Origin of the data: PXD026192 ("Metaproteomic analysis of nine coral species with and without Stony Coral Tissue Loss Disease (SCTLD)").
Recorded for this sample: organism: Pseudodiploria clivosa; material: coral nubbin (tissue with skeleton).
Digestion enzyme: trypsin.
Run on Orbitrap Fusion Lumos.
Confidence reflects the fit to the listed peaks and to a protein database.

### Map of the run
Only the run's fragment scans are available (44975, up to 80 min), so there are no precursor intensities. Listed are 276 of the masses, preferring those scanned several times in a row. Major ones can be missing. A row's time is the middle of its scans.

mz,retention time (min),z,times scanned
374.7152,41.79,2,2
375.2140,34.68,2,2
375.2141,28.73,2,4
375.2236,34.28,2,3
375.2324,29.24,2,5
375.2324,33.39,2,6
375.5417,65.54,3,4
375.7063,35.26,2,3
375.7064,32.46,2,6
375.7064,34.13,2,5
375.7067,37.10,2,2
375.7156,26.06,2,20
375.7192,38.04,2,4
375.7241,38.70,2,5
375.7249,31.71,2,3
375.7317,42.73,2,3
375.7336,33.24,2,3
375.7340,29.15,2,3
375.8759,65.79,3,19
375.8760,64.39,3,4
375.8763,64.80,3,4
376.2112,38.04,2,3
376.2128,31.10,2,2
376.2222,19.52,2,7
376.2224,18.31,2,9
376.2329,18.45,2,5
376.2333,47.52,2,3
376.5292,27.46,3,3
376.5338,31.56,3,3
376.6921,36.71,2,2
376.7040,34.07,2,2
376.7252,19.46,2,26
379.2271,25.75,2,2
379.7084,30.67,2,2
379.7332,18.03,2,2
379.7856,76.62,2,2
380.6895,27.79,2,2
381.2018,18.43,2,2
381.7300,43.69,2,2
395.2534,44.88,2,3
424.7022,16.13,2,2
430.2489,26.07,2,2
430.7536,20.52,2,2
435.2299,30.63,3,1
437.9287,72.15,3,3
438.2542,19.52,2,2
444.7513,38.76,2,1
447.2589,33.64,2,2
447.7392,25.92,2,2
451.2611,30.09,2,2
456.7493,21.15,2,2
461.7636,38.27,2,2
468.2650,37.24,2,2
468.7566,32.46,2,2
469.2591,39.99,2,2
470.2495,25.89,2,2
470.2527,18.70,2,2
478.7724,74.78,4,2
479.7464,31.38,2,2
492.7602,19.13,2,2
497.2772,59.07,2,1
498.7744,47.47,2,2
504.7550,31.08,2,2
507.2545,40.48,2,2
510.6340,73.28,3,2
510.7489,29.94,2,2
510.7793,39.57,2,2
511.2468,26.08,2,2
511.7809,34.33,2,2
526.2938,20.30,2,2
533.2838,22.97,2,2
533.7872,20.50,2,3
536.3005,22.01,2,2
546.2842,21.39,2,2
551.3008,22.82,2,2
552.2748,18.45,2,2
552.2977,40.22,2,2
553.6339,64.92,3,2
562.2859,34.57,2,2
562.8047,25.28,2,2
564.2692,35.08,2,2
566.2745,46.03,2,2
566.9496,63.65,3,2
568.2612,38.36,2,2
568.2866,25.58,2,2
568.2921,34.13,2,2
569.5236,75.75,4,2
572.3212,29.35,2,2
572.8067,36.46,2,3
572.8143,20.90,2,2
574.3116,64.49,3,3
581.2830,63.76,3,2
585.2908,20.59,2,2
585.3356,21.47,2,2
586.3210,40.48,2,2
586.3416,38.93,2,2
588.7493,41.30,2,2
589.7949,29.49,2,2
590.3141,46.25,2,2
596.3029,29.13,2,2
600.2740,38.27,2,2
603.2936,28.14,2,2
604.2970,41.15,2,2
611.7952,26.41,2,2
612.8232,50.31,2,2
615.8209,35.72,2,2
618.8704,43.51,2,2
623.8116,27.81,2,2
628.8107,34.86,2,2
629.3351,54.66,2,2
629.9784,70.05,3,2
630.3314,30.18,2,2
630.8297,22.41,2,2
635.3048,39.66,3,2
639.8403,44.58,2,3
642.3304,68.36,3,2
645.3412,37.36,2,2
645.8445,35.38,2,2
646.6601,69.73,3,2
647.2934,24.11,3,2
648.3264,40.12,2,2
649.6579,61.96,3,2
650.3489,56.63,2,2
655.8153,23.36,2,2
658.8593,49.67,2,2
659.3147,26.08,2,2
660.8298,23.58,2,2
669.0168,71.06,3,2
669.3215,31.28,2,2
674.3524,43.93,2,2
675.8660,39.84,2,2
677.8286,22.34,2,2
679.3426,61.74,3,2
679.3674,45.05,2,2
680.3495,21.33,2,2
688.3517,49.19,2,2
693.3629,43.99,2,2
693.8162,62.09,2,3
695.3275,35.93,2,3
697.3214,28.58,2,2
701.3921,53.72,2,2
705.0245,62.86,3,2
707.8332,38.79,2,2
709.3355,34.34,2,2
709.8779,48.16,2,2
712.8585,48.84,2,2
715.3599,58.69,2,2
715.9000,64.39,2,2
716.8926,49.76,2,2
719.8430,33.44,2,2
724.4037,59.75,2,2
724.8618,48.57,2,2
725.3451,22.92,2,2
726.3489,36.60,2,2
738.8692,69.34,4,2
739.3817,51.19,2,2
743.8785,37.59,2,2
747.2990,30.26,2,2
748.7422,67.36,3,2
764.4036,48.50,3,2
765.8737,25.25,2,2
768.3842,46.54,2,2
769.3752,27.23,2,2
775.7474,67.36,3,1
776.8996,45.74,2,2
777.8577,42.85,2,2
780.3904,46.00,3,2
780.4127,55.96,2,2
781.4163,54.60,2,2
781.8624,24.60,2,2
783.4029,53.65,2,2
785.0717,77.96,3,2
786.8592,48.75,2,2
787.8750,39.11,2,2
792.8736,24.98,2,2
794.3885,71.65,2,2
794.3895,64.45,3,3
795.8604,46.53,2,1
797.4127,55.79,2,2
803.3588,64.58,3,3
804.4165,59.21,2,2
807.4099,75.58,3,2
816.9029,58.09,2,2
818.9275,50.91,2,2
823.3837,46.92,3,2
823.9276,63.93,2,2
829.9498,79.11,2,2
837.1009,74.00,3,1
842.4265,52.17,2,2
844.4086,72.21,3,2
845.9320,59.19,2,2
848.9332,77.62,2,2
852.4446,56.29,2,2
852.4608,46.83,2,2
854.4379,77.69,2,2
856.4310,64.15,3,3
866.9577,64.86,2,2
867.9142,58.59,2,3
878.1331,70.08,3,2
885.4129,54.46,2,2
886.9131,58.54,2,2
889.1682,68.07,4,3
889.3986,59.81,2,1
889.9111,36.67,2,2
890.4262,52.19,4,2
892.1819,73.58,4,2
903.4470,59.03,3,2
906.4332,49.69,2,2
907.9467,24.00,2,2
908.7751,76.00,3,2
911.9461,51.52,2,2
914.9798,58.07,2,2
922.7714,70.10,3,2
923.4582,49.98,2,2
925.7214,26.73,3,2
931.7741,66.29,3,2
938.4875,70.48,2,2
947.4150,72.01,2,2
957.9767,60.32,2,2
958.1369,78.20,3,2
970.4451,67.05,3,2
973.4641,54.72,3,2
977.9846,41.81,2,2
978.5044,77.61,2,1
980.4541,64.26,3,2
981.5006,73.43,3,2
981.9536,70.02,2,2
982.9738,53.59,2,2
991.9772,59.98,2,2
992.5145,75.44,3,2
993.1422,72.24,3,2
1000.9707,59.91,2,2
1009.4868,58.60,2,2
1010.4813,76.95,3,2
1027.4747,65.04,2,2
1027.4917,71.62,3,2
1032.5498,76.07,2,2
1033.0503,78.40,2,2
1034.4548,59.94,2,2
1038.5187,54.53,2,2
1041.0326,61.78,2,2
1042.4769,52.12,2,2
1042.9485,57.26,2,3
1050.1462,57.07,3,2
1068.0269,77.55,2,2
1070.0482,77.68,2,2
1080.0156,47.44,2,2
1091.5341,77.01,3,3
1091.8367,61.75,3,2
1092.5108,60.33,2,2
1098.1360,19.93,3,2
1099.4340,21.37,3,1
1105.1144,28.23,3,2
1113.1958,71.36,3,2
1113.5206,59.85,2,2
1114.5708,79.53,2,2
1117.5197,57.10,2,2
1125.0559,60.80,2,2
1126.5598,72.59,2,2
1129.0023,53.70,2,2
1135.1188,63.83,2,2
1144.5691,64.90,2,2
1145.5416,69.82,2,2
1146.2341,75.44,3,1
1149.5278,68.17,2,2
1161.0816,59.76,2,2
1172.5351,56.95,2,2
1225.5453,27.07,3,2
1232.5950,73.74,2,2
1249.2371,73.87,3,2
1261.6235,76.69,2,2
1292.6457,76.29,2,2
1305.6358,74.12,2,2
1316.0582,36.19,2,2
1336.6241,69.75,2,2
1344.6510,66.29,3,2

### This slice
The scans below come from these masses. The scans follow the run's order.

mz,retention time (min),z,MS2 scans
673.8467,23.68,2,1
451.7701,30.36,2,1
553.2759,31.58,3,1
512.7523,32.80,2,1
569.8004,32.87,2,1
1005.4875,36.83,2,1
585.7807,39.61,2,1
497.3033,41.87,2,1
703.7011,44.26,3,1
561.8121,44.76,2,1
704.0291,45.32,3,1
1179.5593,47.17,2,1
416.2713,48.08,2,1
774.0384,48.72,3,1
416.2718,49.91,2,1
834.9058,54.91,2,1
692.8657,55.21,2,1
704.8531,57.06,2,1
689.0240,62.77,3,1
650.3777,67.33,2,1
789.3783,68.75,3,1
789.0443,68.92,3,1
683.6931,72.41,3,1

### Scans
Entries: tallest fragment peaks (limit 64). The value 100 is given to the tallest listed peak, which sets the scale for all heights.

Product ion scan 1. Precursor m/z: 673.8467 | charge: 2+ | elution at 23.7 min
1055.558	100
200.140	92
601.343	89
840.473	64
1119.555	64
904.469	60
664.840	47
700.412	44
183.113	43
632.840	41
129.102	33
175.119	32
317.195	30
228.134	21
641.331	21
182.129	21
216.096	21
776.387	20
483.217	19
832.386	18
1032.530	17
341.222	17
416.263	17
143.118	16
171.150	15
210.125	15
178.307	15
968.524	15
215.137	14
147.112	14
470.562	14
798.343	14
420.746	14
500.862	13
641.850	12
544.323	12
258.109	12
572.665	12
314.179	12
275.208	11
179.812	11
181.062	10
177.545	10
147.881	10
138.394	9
Explained peaks: y11-CH4SO at 1055.558, a2 at 200.140, y6 at 601.343, y9-CH4SO at 840.473, y11 at 1119.555, y9 at 904.469, precursor-H2O++ at 664.840, y7 at 700.412, y1 at 175.119, y3 at 317.195, b2 at 228.134, int(SQ) at 216.096, b5-NH3 at 483.217, y10 at 1032.530, y4 at 416.263, b2-H2O at 210.125, y10-CH4SO at 968.524, precursor-CH4SO++ at 641.850, y5 at 544.323
Possible sequences: {"QVSQGM(ox)VGQVAAR": "99%"}

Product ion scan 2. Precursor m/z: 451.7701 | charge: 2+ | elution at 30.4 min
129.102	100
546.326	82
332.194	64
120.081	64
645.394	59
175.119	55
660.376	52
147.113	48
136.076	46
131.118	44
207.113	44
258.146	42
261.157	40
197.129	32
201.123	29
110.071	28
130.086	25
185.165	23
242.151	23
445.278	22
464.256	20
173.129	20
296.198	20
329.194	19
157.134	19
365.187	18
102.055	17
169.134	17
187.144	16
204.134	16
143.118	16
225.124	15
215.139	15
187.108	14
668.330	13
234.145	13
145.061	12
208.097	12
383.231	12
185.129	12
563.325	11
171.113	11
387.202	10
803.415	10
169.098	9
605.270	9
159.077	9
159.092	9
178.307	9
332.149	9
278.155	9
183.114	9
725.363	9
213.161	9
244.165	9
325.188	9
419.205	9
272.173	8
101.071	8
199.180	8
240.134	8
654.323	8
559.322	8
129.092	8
Explained peaks: y1-H2O at 129.102, y6 at 546.326, y4 at 332.194, y7 at 645.394, y1 at 147.113, b3 at 258.146, y3 at 261.157, y1-NH3 at 130.086, int(IAG) at 242.151, y5 at 445.278, y2 at 204.134, y2-NH3 at 187.108, b2 at 145.061, b3-H2O at 240.134
Possible sequences: {"SGLVTIAGGK": "99%"}

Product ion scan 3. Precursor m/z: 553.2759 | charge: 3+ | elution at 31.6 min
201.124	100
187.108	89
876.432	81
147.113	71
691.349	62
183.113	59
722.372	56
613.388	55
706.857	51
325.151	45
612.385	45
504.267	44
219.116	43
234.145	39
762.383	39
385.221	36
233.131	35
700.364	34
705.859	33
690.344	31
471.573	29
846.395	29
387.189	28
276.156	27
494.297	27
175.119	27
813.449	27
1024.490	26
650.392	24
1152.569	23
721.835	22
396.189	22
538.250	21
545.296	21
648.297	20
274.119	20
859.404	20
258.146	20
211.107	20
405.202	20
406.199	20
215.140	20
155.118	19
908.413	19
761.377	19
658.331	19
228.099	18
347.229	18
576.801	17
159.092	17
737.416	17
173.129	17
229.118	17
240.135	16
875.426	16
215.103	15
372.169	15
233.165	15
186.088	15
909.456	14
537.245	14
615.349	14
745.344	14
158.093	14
Explained peaks: y1 at 147.113, y13++ at 706.857, b4-H2O at 325.151, y2 at 234.145, y13+++ at 471.573, y4 at 494.297, y10 at 1024.490, y6 at 650.392, y11 at 1152.569, y12++ at 658.331, b3-H2O at 228.099, y3 at 347.229, y11++ at 576.801, y7 at 737.416, y9 at 909.456
Possible sequences: {"GSTPYKDGDSGVFISK": "99%"}

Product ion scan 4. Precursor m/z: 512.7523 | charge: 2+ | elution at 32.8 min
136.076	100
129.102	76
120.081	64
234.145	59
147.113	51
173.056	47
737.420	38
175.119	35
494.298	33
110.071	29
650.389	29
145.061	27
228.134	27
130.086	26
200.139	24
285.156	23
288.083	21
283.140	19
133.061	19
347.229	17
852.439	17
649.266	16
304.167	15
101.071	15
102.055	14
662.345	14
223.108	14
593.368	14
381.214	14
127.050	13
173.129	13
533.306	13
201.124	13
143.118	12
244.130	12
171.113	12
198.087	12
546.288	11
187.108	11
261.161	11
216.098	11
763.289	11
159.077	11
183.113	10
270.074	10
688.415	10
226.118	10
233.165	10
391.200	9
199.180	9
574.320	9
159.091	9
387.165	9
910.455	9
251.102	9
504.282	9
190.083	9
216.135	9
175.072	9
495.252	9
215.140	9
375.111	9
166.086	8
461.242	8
Compared with scan 3, the neutral mass is about 633.32 Da lighter. Recurring here: scan 3's y1, y2, y3, y4, y6 and y7.
Explained peaks: y1-H2O at 129.102, F immonium at 120.081, y2 at 234.145, y1 at 147.113, b2 at 173.056, y7 at 737.420, y4 at 494.298, y6 at 650.389, a2 at 145.061, y1-NH3 at 130.086, b3 at 288.083, y3 at 347.229, y8 at 852.439, int(GVF) at 304.167, y5 at 593.368, int(SGV) at 244.130, b3-H2O at 270.074, int(SGV-H2O) at 226.118, int(SGVF) at 391.200, y2-H2O at 216.135, b4 at 375.111
Possible sequences: {"DGDSGVFISK": "99%"}

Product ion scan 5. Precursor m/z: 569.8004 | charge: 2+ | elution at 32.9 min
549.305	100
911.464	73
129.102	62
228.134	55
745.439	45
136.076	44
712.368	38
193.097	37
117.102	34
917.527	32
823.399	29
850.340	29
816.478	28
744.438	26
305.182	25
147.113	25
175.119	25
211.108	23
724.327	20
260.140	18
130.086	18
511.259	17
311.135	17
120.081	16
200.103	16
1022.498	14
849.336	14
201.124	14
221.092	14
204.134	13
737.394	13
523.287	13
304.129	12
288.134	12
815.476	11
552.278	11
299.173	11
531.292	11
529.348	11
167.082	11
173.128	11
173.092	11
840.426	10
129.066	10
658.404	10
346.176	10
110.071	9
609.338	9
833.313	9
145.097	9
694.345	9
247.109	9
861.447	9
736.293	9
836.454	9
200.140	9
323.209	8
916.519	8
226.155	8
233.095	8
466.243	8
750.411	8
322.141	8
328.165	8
Explained peaks: y5 at 549.305, y8 at 911.464, y1-H2O at 129.102, b2 at 228.134, Y immonium at 136.076, y6 at 712.368, y7-NH3 at 823.399, y3 at 305.182, y1 at 147.113, b2-NH3 at 211.108, y1-NH3 at 130.086, y9-H2O++ at 511.259, F immonium at 120.081, int(QA) at 200.103, y9-NH3 at 1022.498, y2-NH3 at 201.124, b3 at 299.173, y5-H2O at 531.292, y7 at 840.426, a2 at 200.140, int(QAQ) at 328.165
Possible sequences: {"VQAQYPFSAK": "99%"}

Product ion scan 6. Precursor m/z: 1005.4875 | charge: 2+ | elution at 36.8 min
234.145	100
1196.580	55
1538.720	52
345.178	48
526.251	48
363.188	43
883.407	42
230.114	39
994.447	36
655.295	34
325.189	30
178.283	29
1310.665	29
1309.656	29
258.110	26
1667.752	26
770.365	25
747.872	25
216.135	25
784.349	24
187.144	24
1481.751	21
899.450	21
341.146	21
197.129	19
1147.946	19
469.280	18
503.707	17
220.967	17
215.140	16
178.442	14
Explained peaks: y2 at 234.145, y10 at 1196.580, y14 at 1538.720, y3-H2O at 345.178, y4 at 526.251, y3 at 363.188, y7 at 883.407, int(TQ) at 230.114, y8-NH3 at 994.447, y5 at 655.295, b3-H2O at 325.189, y11 iso1 at 1310.665, y11 at 1309.656, int(QE) at 258.110, y2-H2O at 216.135, a2 at 187.144, b2-H2O at 197.129, b2 at 215.140
Possible sequences: {"LTQEGGDLGKQVEEYESK": "99%"}

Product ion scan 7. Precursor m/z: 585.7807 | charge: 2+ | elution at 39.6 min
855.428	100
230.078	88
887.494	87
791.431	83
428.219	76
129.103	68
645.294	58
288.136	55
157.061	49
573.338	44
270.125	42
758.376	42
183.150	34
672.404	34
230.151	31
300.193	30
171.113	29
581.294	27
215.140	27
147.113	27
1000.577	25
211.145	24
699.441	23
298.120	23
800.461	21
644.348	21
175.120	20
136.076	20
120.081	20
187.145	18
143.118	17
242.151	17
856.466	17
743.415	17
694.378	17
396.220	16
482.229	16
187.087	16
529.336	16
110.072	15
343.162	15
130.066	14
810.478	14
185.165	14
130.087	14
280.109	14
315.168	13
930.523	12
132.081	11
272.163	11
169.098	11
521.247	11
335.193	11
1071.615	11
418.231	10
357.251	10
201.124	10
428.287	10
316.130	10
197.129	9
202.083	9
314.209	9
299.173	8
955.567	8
Explained peaks: y7 at 855.428, y7-CH4SO at 791.431, y7++ at 428.219, y1-H2O at 129.103, y5 at 645.294, a2 at 288.136, y6 at 758.376, y2-H2O at 230.151, y5-CH4SO at 581.294, y1 at 147.113, b2-H2O at 298.120, Y immonium at 136.076, y6-CH4SO at 694.378, y7-CH4SO++ at 396.220, y4 at 482.229, y1-NH3 at 130.087, int(PLYM(ox)) at 521.247, y3 at 335.193, y4-CH4SO at 418.231, b2 at 316.130
Possible sequences: {"EWPLYM(ox)STK": "99%"}
Looks chimeric with: TLVLVGAQGVGR, 2+, precursor 585.36. Ions: y1 at 175.120, b2 at 215.140, b3 at 314.209, y7 at 644.348, y8 at 743.415, y10 at 955.567

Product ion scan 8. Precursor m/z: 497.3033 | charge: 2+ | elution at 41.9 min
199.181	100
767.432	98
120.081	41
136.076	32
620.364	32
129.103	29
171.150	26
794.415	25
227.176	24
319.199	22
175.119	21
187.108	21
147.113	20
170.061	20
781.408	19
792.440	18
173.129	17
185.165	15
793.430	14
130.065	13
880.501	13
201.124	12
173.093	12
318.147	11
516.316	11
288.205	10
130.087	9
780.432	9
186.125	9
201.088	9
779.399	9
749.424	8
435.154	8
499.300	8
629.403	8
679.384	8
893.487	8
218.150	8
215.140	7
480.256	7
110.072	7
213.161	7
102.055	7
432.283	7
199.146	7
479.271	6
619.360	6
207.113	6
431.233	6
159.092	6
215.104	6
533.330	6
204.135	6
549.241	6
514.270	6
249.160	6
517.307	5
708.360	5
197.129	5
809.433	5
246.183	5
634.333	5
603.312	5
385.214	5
Explained peaks: a2 at 199.181, y7 at 767.432, F immonium at 120.081, y6 at 620.364, y1-H2O at 129.103, b2 at 227.176, y3 at 319.199, y1 at 147.113, y2-NH3 at 201.124, int(TA) at 173.093, y1-NH3 at 130.087, y7-H2O at 749.424, y2 at 218.150, int(TI) at 215.140, y4 at 432.283, y5 at 533.330, int(TI-H2O) at 197.129
Possible sequences: {"LIFSTITAK": "99%"}

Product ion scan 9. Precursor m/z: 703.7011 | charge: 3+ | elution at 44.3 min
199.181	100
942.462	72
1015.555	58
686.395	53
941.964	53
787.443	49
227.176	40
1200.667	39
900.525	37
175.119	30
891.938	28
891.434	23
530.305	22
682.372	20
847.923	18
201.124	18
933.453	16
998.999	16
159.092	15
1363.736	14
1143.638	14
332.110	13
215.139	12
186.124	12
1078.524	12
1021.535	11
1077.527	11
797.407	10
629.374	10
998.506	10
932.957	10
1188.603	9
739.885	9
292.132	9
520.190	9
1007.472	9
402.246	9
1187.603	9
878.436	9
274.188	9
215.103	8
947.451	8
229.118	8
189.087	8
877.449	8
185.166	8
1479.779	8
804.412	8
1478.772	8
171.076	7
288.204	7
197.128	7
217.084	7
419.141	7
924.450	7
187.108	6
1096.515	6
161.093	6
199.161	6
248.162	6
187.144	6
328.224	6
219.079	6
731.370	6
Explained peaks: a2 at 199.181, y17++ iso1 at 942.462, y9 at 1015.555, y6 at 686.395, y17++ at 941.964, y7 at 787.443, b2 at 227.176, y11 at 1200.667, y8 at 900.525, y1 at 175.119, y16++ iso1 at 891.938, y16++ at 891.434, y4 at 530.305, y12++ at 682.372, y15++ at 847.923, int(DL-CO) at 201.124, y17-NH3++ at 933.453, y18++ iso1 at 998.999, y12 at 1363.736, int(SED) at 332.110, int(LT) at 215.139, int(GK) at 186.124, y5 at 629.374, y18++ at 998.506, y17-H2O++ at 932.957, y13++ at 739.885, y3 at 402.246, int(DL) at 229.118, int(TS) at 189.087, y13 iso1 at 1479.779, y14++ at 804.412, y13 at 1478.772, int(TS-H2O) at 171.076, y2 at 288.204, int(LT-H2O) at 197.128, int(SE) at 217.084, int(SSED) at 419.141, int(TS-CO) at 161.093, int(LT-CO) at 187.144, b3 at 328.224, y13-NH3++ at 731.370
Possible sequences: {"LLTSSEDYGKDLTGVQNLR": "99%"}

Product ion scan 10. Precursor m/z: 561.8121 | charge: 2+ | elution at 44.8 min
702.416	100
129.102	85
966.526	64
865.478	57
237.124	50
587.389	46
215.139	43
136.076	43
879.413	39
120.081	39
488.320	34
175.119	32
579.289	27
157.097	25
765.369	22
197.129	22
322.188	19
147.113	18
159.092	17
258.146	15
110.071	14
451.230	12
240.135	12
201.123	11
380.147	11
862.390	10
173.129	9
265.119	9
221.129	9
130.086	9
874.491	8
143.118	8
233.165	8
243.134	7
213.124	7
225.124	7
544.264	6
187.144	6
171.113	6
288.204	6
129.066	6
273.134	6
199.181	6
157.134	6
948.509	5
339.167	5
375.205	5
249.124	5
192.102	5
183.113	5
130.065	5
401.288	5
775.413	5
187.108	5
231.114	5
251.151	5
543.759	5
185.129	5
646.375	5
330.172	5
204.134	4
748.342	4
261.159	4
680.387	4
Explained peaks: y6 at 702.416, a2 at 129.102, y8 at 966.526, y7 at 865.478, int(TY-CO) at 237.124, y5 at 587.389, Y immonium at 136.076, y4 at 488.320, y1 at 175.119, b2 at 157.097, b3 at 258.146, b3-H2O at 240.135, int(VT) at 201.123, int(TYN(deam)) at 380.147, int(VT-CO) at 173.129, int(TY) at 265.119, y2 at 288.204, b9 at 948.509, int(VT-H2O) at 183.113, y3 at 401.288, int(VS) at 187.108
Possible sequences: {"GVTYN(deam)VSLLR": "99%"}

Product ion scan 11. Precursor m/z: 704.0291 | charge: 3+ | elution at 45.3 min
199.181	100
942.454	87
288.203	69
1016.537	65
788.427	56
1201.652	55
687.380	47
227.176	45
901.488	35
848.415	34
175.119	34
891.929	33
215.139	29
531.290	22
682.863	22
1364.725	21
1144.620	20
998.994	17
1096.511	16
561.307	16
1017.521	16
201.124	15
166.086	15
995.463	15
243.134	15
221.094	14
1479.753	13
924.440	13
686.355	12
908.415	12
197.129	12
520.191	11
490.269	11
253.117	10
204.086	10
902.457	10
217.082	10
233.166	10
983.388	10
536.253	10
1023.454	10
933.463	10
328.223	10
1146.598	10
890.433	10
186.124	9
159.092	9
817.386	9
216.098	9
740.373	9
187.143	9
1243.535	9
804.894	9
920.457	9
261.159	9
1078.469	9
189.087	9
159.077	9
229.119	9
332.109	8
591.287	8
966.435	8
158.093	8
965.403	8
Compared with scan 9, the neutral mass is about 0.98 Da heavier. The peaks in common include that scan's b2, b3, y1 and y2. Shifted by that mass: scan 9's y4 to 531.290, y6 to 687.380, y7 to 788.427, y9 to 1016.537, y11 to 1201.652.
Explained peaks: a2 at 199.181, y17++ at 942.454, y2 at 288.203, y9 at 1016.537, y7 at 788.427, y11 at 1201.652, y6 at 687.380, b2 at 227.176, y15++ at 848.415, y1 at 175.119, y16++ at 891.929, int(LT) at 215.139, y4 at 531.290, y12++ at 682.863, y12 at 1364.725, y18++ at 998.994, int(DL-CO) at 201.124, int(YG) at 221.094, y13 at 1479.753, int(LT-H2O) at 197.129, int(SE) at 217.082, b3 at 328.223, int(GK) at 186.124, y13++ at 740.373, int(LT-CO) at 187.143, y14++ at 804.894, int(TS) at 189.087, int(TG) at 159.077, int(DL) at 229.119, int(SED) at 332.109, b9 at 966.435, y1-NH3 at 158.093
Possible sequences: {"LLTSSEDYGKDLTGVQN(deam)LR": "98%"}

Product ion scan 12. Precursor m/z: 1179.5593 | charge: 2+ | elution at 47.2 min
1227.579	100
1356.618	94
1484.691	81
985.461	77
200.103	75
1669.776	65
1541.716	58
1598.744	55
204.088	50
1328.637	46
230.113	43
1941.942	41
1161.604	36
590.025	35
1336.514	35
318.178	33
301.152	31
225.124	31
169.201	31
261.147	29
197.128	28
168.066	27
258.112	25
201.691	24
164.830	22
Explained peaks: b10 at 1227.579, b11 at 1356.618, b12 at 1484.691, b8 at 985.461, int(QA) at 200.103, b15 at 1669.776, b13 at 1541.716, b14 at 1598.744, a11 at 1328.637, int(TQ) at 230.113, int(ATQ) at 301.152, b2-H2O at 225.124, y2 at 261.147, int(EQ) at 258.112
Possible sequences: {"ELDDLNERLEEQGGATQAQIE": "90%"}

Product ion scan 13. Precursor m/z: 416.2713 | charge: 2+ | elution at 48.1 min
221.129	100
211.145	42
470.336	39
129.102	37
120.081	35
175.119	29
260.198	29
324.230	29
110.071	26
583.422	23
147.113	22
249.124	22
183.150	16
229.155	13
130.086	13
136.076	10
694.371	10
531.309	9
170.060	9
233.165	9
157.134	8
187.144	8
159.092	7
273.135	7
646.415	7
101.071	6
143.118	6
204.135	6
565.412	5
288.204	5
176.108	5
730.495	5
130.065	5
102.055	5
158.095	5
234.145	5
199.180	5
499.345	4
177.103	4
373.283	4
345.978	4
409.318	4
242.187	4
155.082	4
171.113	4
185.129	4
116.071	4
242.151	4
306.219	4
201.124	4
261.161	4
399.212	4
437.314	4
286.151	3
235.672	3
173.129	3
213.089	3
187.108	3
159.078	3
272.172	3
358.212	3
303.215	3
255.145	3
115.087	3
Explained peaks: a2 at 221.129, int(LP) at 211.145, y4 at 470.336, y1-H2O at 129.102, F immonium at 120.081, y2 at 260.198, int(LPL) at 324.230, y5 at 583.422, y1 at 147.113, b2 at 249.124, int(LP-CO) at 183.150, y1-NH3 at 130.086, int(FL-CO) at 233.165, y6 at 730.495, y3 at 373.283, y2-H2O at 242.187, int(FL) at 261.161, int(LPLI) at 437.314, y4++ at 235.672, int(FLP) at 358.212
Possible sequences: {"TFLPLIK": "99%"}

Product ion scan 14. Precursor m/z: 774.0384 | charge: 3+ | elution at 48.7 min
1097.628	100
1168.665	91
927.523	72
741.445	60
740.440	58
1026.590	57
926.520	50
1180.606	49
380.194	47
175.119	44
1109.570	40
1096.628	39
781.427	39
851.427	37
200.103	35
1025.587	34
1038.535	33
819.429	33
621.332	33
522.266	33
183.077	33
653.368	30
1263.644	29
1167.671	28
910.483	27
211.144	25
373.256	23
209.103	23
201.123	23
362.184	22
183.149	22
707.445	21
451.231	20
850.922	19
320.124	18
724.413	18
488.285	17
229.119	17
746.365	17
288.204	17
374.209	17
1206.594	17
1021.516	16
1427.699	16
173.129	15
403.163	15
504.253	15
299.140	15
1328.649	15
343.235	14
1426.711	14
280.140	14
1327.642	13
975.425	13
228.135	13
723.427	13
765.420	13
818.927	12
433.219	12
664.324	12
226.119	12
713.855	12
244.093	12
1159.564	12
Explained peaks: y11 at 1180.606, y1 at 175.119, y10 at 1109.570, y7 at 781.427, y15++ iso1 at 851.427, b2 at 200.103, y9 at 1038.535, b2-NH3 at 183.077, y12-CH4SO at 1263.644, y8 at 910.483, y3 at 373.256, int(HVDV) at 451.231, y15++ at 850.922, int(N(deam)GF) at 320.124, y6 at 724.413, y4 at 488.285, int(PLY) at 374.209, y12 iso1 at 1328.649, y13-CH4SO at 1426.711, y12 at 1327.642, y15-CH4SO++ at 818.927, y12++ at 664.324
Possible sequences: {"AQN(deam)GFTPLYM(ox)AAQEGHVDVVR": "90%"}

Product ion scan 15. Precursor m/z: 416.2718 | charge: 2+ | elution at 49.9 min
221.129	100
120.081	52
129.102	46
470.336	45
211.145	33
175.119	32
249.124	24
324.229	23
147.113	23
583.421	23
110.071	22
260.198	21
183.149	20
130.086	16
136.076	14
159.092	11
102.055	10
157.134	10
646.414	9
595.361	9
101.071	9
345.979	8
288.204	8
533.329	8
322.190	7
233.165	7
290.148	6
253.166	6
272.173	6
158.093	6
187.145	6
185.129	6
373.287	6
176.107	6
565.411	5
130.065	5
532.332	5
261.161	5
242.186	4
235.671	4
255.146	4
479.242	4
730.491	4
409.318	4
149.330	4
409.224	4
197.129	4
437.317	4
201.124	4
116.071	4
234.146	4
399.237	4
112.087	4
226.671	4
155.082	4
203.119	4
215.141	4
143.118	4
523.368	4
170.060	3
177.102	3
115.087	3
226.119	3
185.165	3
Same precursor as scan 13, but 2 min later. The peaks in common include scan 13's b2, y1, y2, y3, y4, y4++, y5 and y6.
Explained peaks: a2 at 221.129, F immonium at 120.081, y1-H2O at 129.102, y4 at 470.336, int(LP) at 211.145, b2 at 249.124, int(LPL) at 324.229, y1 at 147.113, y5 at 583.421, y2 at 260.198, int(LP-CO) at 183.149, y1-NH3 at 130.086, int(FL-CO) at 233.165, y3 at 373.287, int(FL) at 261.161, y2-H2O at 242.186, y4++ at 235.671, y6 at 730.491, int(LPLI) at 437.317
Possible sequences: {"TFLPLIK": "99%"}

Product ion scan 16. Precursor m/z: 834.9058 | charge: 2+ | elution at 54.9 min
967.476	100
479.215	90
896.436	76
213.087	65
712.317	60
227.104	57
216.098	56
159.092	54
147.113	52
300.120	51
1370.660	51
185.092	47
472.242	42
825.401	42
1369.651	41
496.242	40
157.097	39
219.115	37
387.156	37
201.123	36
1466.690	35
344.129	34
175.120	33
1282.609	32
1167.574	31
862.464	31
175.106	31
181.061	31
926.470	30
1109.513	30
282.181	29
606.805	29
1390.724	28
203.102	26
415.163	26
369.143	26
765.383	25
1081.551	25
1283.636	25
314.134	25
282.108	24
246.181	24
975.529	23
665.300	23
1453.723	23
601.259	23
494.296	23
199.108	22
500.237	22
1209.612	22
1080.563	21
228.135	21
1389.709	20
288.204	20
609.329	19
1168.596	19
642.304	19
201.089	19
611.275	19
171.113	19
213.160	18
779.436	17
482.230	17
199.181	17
Explained peaks: b2 at 216.098, y1 at 147.113, y8 at 926.470, y13-CH4SO iso1 at 1390.724, y2 at 246.181, y13 at 1453.723, y4 at 494.296, y13-CH4SO at 1389.709, y5 at 609.329, y7 at 779.436
Possible sequences: {"SQPDMAIM(ox)AVN(deam)TFVK": "80%"}

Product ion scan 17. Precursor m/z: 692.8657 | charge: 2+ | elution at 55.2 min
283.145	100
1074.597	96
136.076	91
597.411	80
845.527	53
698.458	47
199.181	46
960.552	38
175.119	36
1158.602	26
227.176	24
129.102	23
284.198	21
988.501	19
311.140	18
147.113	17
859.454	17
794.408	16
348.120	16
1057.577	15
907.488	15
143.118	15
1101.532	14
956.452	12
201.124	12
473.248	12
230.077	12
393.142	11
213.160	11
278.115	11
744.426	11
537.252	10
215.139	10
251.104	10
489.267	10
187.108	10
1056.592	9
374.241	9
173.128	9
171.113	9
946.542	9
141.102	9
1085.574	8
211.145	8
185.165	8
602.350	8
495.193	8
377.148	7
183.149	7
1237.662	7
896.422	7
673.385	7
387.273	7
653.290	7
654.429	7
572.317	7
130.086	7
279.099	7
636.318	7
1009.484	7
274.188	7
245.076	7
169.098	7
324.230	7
Explained peaks: a2 at 283.145, y9 at 1074.597, Y immonium at 136.076, y5 at 597.411, y7 at 845.527, y6 at 698.458, int(IL-CO) at 199.181, y8 at 960.552, y1 at 175.119, int(IL) at 227.176, b2 at 311.140, y9-NH3 at 1057.577, int(ND) at 230.077, int(YND) at 393.142, int(LV) at 213.160, int(YN) at 278.115, y9-H2O at 1056.592, int(PI) at 211.145, int(LV-CO) at 185.165, int(NDF) at 377.148, int(PI-CO) at 183.149, y10 at 1237.662, y3 at 387.273, y2 at 274.188, int(PIL) at 324.230
Possible sequences: {"FYNDFTPILVR": "99%"}

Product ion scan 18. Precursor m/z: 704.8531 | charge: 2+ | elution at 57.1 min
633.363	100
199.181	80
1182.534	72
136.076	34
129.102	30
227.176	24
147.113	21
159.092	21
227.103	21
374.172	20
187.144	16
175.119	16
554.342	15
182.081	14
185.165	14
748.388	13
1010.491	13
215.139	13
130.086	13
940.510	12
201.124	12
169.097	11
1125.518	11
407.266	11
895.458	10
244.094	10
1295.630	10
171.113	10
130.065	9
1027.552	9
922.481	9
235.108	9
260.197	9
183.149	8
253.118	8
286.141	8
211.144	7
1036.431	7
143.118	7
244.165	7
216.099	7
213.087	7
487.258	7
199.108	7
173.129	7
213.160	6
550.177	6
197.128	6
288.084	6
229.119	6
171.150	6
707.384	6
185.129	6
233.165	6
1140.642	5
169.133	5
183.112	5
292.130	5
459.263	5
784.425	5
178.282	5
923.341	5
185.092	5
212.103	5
Explained peaks: y5 at 633.363, a2 at 199.181, y10 at 1182.534, y1-H2O at 129.102, b2 at 227.176, y1 at 147.113, int(PE) at 227.103, int(PEF) at 374.172, y6 at 748.388, y8 at 1010.491, y1-NH3 at 130.086, y9 at 1125.518, y3 at 407.266, y7 at 895.458, y11 at 1295.630, int(LG) at 171.113, y2 at 260.197, int(LGN(deam)) at 286.141, int(LG-CO) at 143.118, int(DP) at 213.087, int(PEFI) at 487.258, int(PE-CO) at 199.108, int(GN(deam)N(deam)) at 288.084, int(DP-CO) at 185.092
Possible sequences: {"LLGN(deam)N(deam)FDPEFIK": "99%"}

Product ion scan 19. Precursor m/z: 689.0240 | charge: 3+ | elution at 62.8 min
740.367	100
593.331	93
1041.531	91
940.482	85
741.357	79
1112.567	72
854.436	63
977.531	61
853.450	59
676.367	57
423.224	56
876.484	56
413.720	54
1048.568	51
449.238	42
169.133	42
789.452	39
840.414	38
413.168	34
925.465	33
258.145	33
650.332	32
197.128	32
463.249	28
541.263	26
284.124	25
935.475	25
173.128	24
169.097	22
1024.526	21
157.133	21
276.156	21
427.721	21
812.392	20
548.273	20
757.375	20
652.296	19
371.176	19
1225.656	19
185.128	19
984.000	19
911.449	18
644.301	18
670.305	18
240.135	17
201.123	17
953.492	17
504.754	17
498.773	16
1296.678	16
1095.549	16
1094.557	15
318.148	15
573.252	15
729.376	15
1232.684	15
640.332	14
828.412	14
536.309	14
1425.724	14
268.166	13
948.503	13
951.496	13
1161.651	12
Explained peaks: y6 at 740.367, y5 at 593.331, y9 at 1041.531, y8 at 940.482, y10 at 1112.567, y9-CH4SO at 977.531, y7 at 853.450, y6-CH4SO at 676.367, y3 at 423.224, y8-CH4SO at 876.484, y10-CH4SO at 1048.568, a2 at 169.133, y7-CH4SO at 789.452, b8 at 840.414, int(PADE) at 413.168, y2-H2O at 258.145, b2 at 197.128, int(PADEK) at 541.263, int(PAD) at 284.124, int(SL-CO) at 173.128, int(PA) at 169.097, b10 at 1024.526, int(AL-CO) at 157.133, y2 at 276.156, y10-NH3++ at 548.273, y11 at 1225.656, int(AL) at 185.128, int(PADEKE) at 670.305, int(SL) at 201.123, b9 at 953.492, y12 at 1296.678, y10-NH3 at 1095.549, y10-H2O at 1094.557, int(LM(ox)G) at 318.148, y12-CH4SO at 1232.684, b6 at 640.332, y4 at 536.309, y13 at 1425.724, b3 at 268.166, y11-CH4SO at 1161.651
Possible sequences: {"VPADEKEALATSLM(ox)GIFEK": "99%"}

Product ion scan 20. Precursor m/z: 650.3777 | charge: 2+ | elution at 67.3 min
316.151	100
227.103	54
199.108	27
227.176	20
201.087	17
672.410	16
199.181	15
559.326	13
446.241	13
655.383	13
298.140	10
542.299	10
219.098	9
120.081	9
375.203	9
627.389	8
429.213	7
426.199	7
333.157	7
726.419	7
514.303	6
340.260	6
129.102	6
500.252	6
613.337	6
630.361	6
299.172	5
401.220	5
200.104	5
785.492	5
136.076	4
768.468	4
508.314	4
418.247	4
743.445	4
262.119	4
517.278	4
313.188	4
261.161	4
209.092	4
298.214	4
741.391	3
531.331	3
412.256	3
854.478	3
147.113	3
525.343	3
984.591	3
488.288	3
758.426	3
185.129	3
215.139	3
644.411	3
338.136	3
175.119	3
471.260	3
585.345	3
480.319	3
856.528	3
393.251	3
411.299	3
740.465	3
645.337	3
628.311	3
Explained peaks: y3 at 316.151, int(PE) at 227.103, int(PE-CO) at 199.108, b2 at 227.176, y2-H2O at 201.087, b6 at 672.410, a2 at 199.181, int(LANF) at 446.241, b6-NH3 at 655.383, y3-H2O at 298.140, y2 at 219.098, F immonium at 120.081, int(NFL) at 375.203, y4-H2O at 426.199, int(ANF) at 333.157, b3 at 340.260, int(LAN) at 299.172, int(AQ) at 200.104, b7 at 785.492, b7-NH3 at 768.468, b5-NH3 at 508.314, int(NF) at 262.119, int(LAQ) at 313.188, int(FL) at 261.161, int(PE-H2O) at 209.092, int(LLA) at 298.214, int(LLAN) at 412.256, b5 at 525.343, b9 at 984.591, int(LA) at 185.129, a6 at 644.411, b8 at 856.528, b4 at 411.299
Possible sequences: {"ILLANFLAQPEA": "90%"}

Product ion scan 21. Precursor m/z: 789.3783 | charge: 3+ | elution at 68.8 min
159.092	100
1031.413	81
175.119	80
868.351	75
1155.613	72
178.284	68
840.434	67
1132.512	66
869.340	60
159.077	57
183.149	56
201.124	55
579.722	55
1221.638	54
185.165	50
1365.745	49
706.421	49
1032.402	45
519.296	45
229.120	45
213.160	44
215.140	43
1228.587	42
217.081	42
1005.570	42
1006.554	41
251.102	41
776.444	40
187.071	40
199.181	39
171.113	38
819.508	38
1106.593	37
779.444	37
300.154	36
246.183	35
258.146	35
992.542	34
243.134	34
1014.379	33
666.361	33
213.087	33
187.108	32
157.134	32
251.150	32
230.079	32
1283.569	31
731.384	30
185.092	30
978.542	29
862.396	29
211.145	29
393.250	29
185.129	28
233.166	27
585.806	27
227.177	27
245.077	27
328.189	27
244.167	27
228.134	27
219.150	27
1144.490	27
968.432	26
Explained peaks: b9 at 1031.413, b8 at 868.351, y11 at 1221.638, y6 at 706.421, y9 at 1005.570, y7 at 819.508, y10 at 1106.593, y2 at 246.183, b9-NH3 at 1014.379, b2 at 251.150, y3 at 393.250, b10 at 1144.490
Possible sequences: {"LHDTN(deam)GDNYLDTGELEALFVK with an M+1 precursor": "70%", "LHDTNGDN(deam)YLDTGELEALFVK with an M+1 precursor": "15%"}

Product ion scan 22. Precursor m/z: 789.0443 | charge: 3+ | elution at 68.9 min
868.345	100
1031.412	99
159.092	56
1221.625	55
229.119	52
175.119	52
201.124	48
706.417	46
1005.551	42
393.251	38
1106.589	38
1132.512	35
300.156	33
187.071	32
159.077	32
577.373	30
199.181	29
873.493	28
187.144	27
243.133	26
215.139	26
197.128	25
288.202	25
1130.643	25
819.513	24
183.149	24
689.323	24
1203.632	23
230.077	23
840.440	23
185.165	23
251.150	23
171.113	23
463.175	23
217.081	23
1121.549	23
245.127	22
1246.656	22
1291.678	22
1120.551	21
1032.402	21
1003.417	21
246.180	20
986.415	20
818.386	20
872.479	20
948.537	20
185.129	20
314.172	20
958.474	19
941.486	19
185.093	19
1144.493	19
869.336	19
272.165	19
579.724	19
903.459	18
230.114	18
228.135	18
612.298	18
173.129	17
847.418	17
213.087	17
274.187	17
Explained peaks: b8 at 868.345, b9 at 1031.412, y11 at 1221.625, y6 at 706.417, y9 at 1005.551, y3 at 393.251, y10 at 1106.589, int(GEL) at 300.156, y5 at 577.373, y3++ at 197.128, y7 at 819.513, y11-H2O at 1203.632, b2 at 251.150, a9 at 1003.417, y2 at 246.180, y8 at 948.537, int(LEA) at 314.172, b10 at 1144.493
Possible sequences: {"LHDTN(deam)GDNYLDTGELEALFVK": "65%", "LHDTNGDN(deam)YLDTGELEALFVK": "30%"}

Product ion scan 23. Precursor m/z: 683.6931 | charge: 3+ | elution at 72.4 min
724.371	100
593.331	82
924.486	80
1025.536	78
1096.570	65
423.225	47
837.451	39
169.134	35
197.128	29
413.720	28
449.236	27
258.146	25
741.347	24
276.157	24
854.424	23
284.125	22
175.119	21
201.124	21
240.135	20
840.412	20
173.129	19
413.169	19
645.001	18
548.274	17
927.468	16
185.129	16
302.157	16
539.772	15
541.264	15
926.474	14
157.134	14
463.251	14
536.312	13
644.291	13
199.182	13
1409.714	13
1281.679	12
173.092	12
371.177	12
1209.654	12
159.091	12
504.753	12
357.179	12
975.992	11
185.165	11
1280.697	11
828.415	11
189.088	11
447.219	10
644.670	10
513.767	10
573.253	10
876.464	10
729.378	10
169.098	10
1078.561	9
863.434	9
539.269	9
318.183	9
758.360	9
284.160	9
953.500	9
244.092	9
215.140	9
Against scan 19, the neutral mass is about 15.99 Da lighter. Recurring here: that scan's b2, b8, b9, y2, y3, y4 and y5. Moved by the same mass: scan 19's y6 to 724.371, y7 to 837.451, y8 to 924.486, y9 to 1025.536, y10 to 1096.570.
Explained peaks: y6 at 724.371, y5 at 593.331, y8 at 924.486, y9 at 1025.536, y10 at 1096.570, y3 at 423.225, y7 at 837.451, a2 at 169.134, b2 at 197.128, y2-H2O at 258.146, y2 at 276.157, int(PAD) at 284.125, int(SL) at 201.124, b8 at 840.412, int(SL-CO) at 173.129, int(PADE) at 413.169, int(AL) at 185.129, int(LMG) at 302.157, int(PADEK) at 541.264, int(AL-CO) at 157.134, y4 at 536.312, int(AT) at 173.092, y11 at 1209.654, y9-NH3++ at 504.753, y12 at 1280.697, int(TS) at 189.088, int(PA) at 169.098, y10-H2O at 1078.561, int(GIF) at 318.183, b9 at 953.500
Possible sequences: {"VPADEKEALATSLMGIFEK": "99%"}

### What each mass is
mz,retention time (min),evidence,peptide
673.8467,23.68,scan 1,QVSQGM(ox)VGQVAAR
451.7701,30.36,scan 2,SGLVTIAGGK
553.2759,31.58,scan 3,GSTPYKDGDSGVFISK
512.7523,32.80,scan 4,DGDSGVFISK
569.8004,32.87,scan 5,VQAQYPFSAK
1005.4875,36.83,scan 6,LTQEGGDLGKQVEEYESK
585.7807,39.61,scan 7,EWPLYM(ox)STK
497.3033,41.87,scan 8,LIFSTITAK
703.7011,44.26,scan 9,LLTSSEDYGKDLTGVQNLR
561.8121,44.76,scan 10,GVTYN(deam)VSLLR
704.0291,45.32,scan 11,LLTSSEDYGKDLTGVQN(deam)LR
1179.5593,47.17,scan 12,ELDDLNERLEEQGGATQAQIE
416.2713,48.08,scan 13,TFLPLIK
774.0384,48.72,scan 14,AQN(deam)GFTPLYM(ox)AAQEGHVDVVR
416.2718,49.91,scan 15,TFLPLIK
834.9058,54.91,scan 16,SQPDMAIM(ox)AVN(deam)TFVK (uncertain)
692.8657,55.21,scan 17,FYNDFTPILVR
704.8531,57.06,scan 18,LLGN(deam)N(deam)FDPEFIK
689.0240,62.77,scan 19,VPADEKEALATSLM(ox)GIFEK
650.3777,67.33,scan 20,ILLANFLAQPEA
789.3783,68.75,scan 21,LHDTN(deam)GDNYLDTGELEALFVK with an M+1 precursor (uncertain)
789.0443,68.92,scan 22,LHDTN(deam)GDNYLDTGELEALFVK (site uncertain)
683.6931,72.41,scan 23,VPADEKEALATSLMGIFEK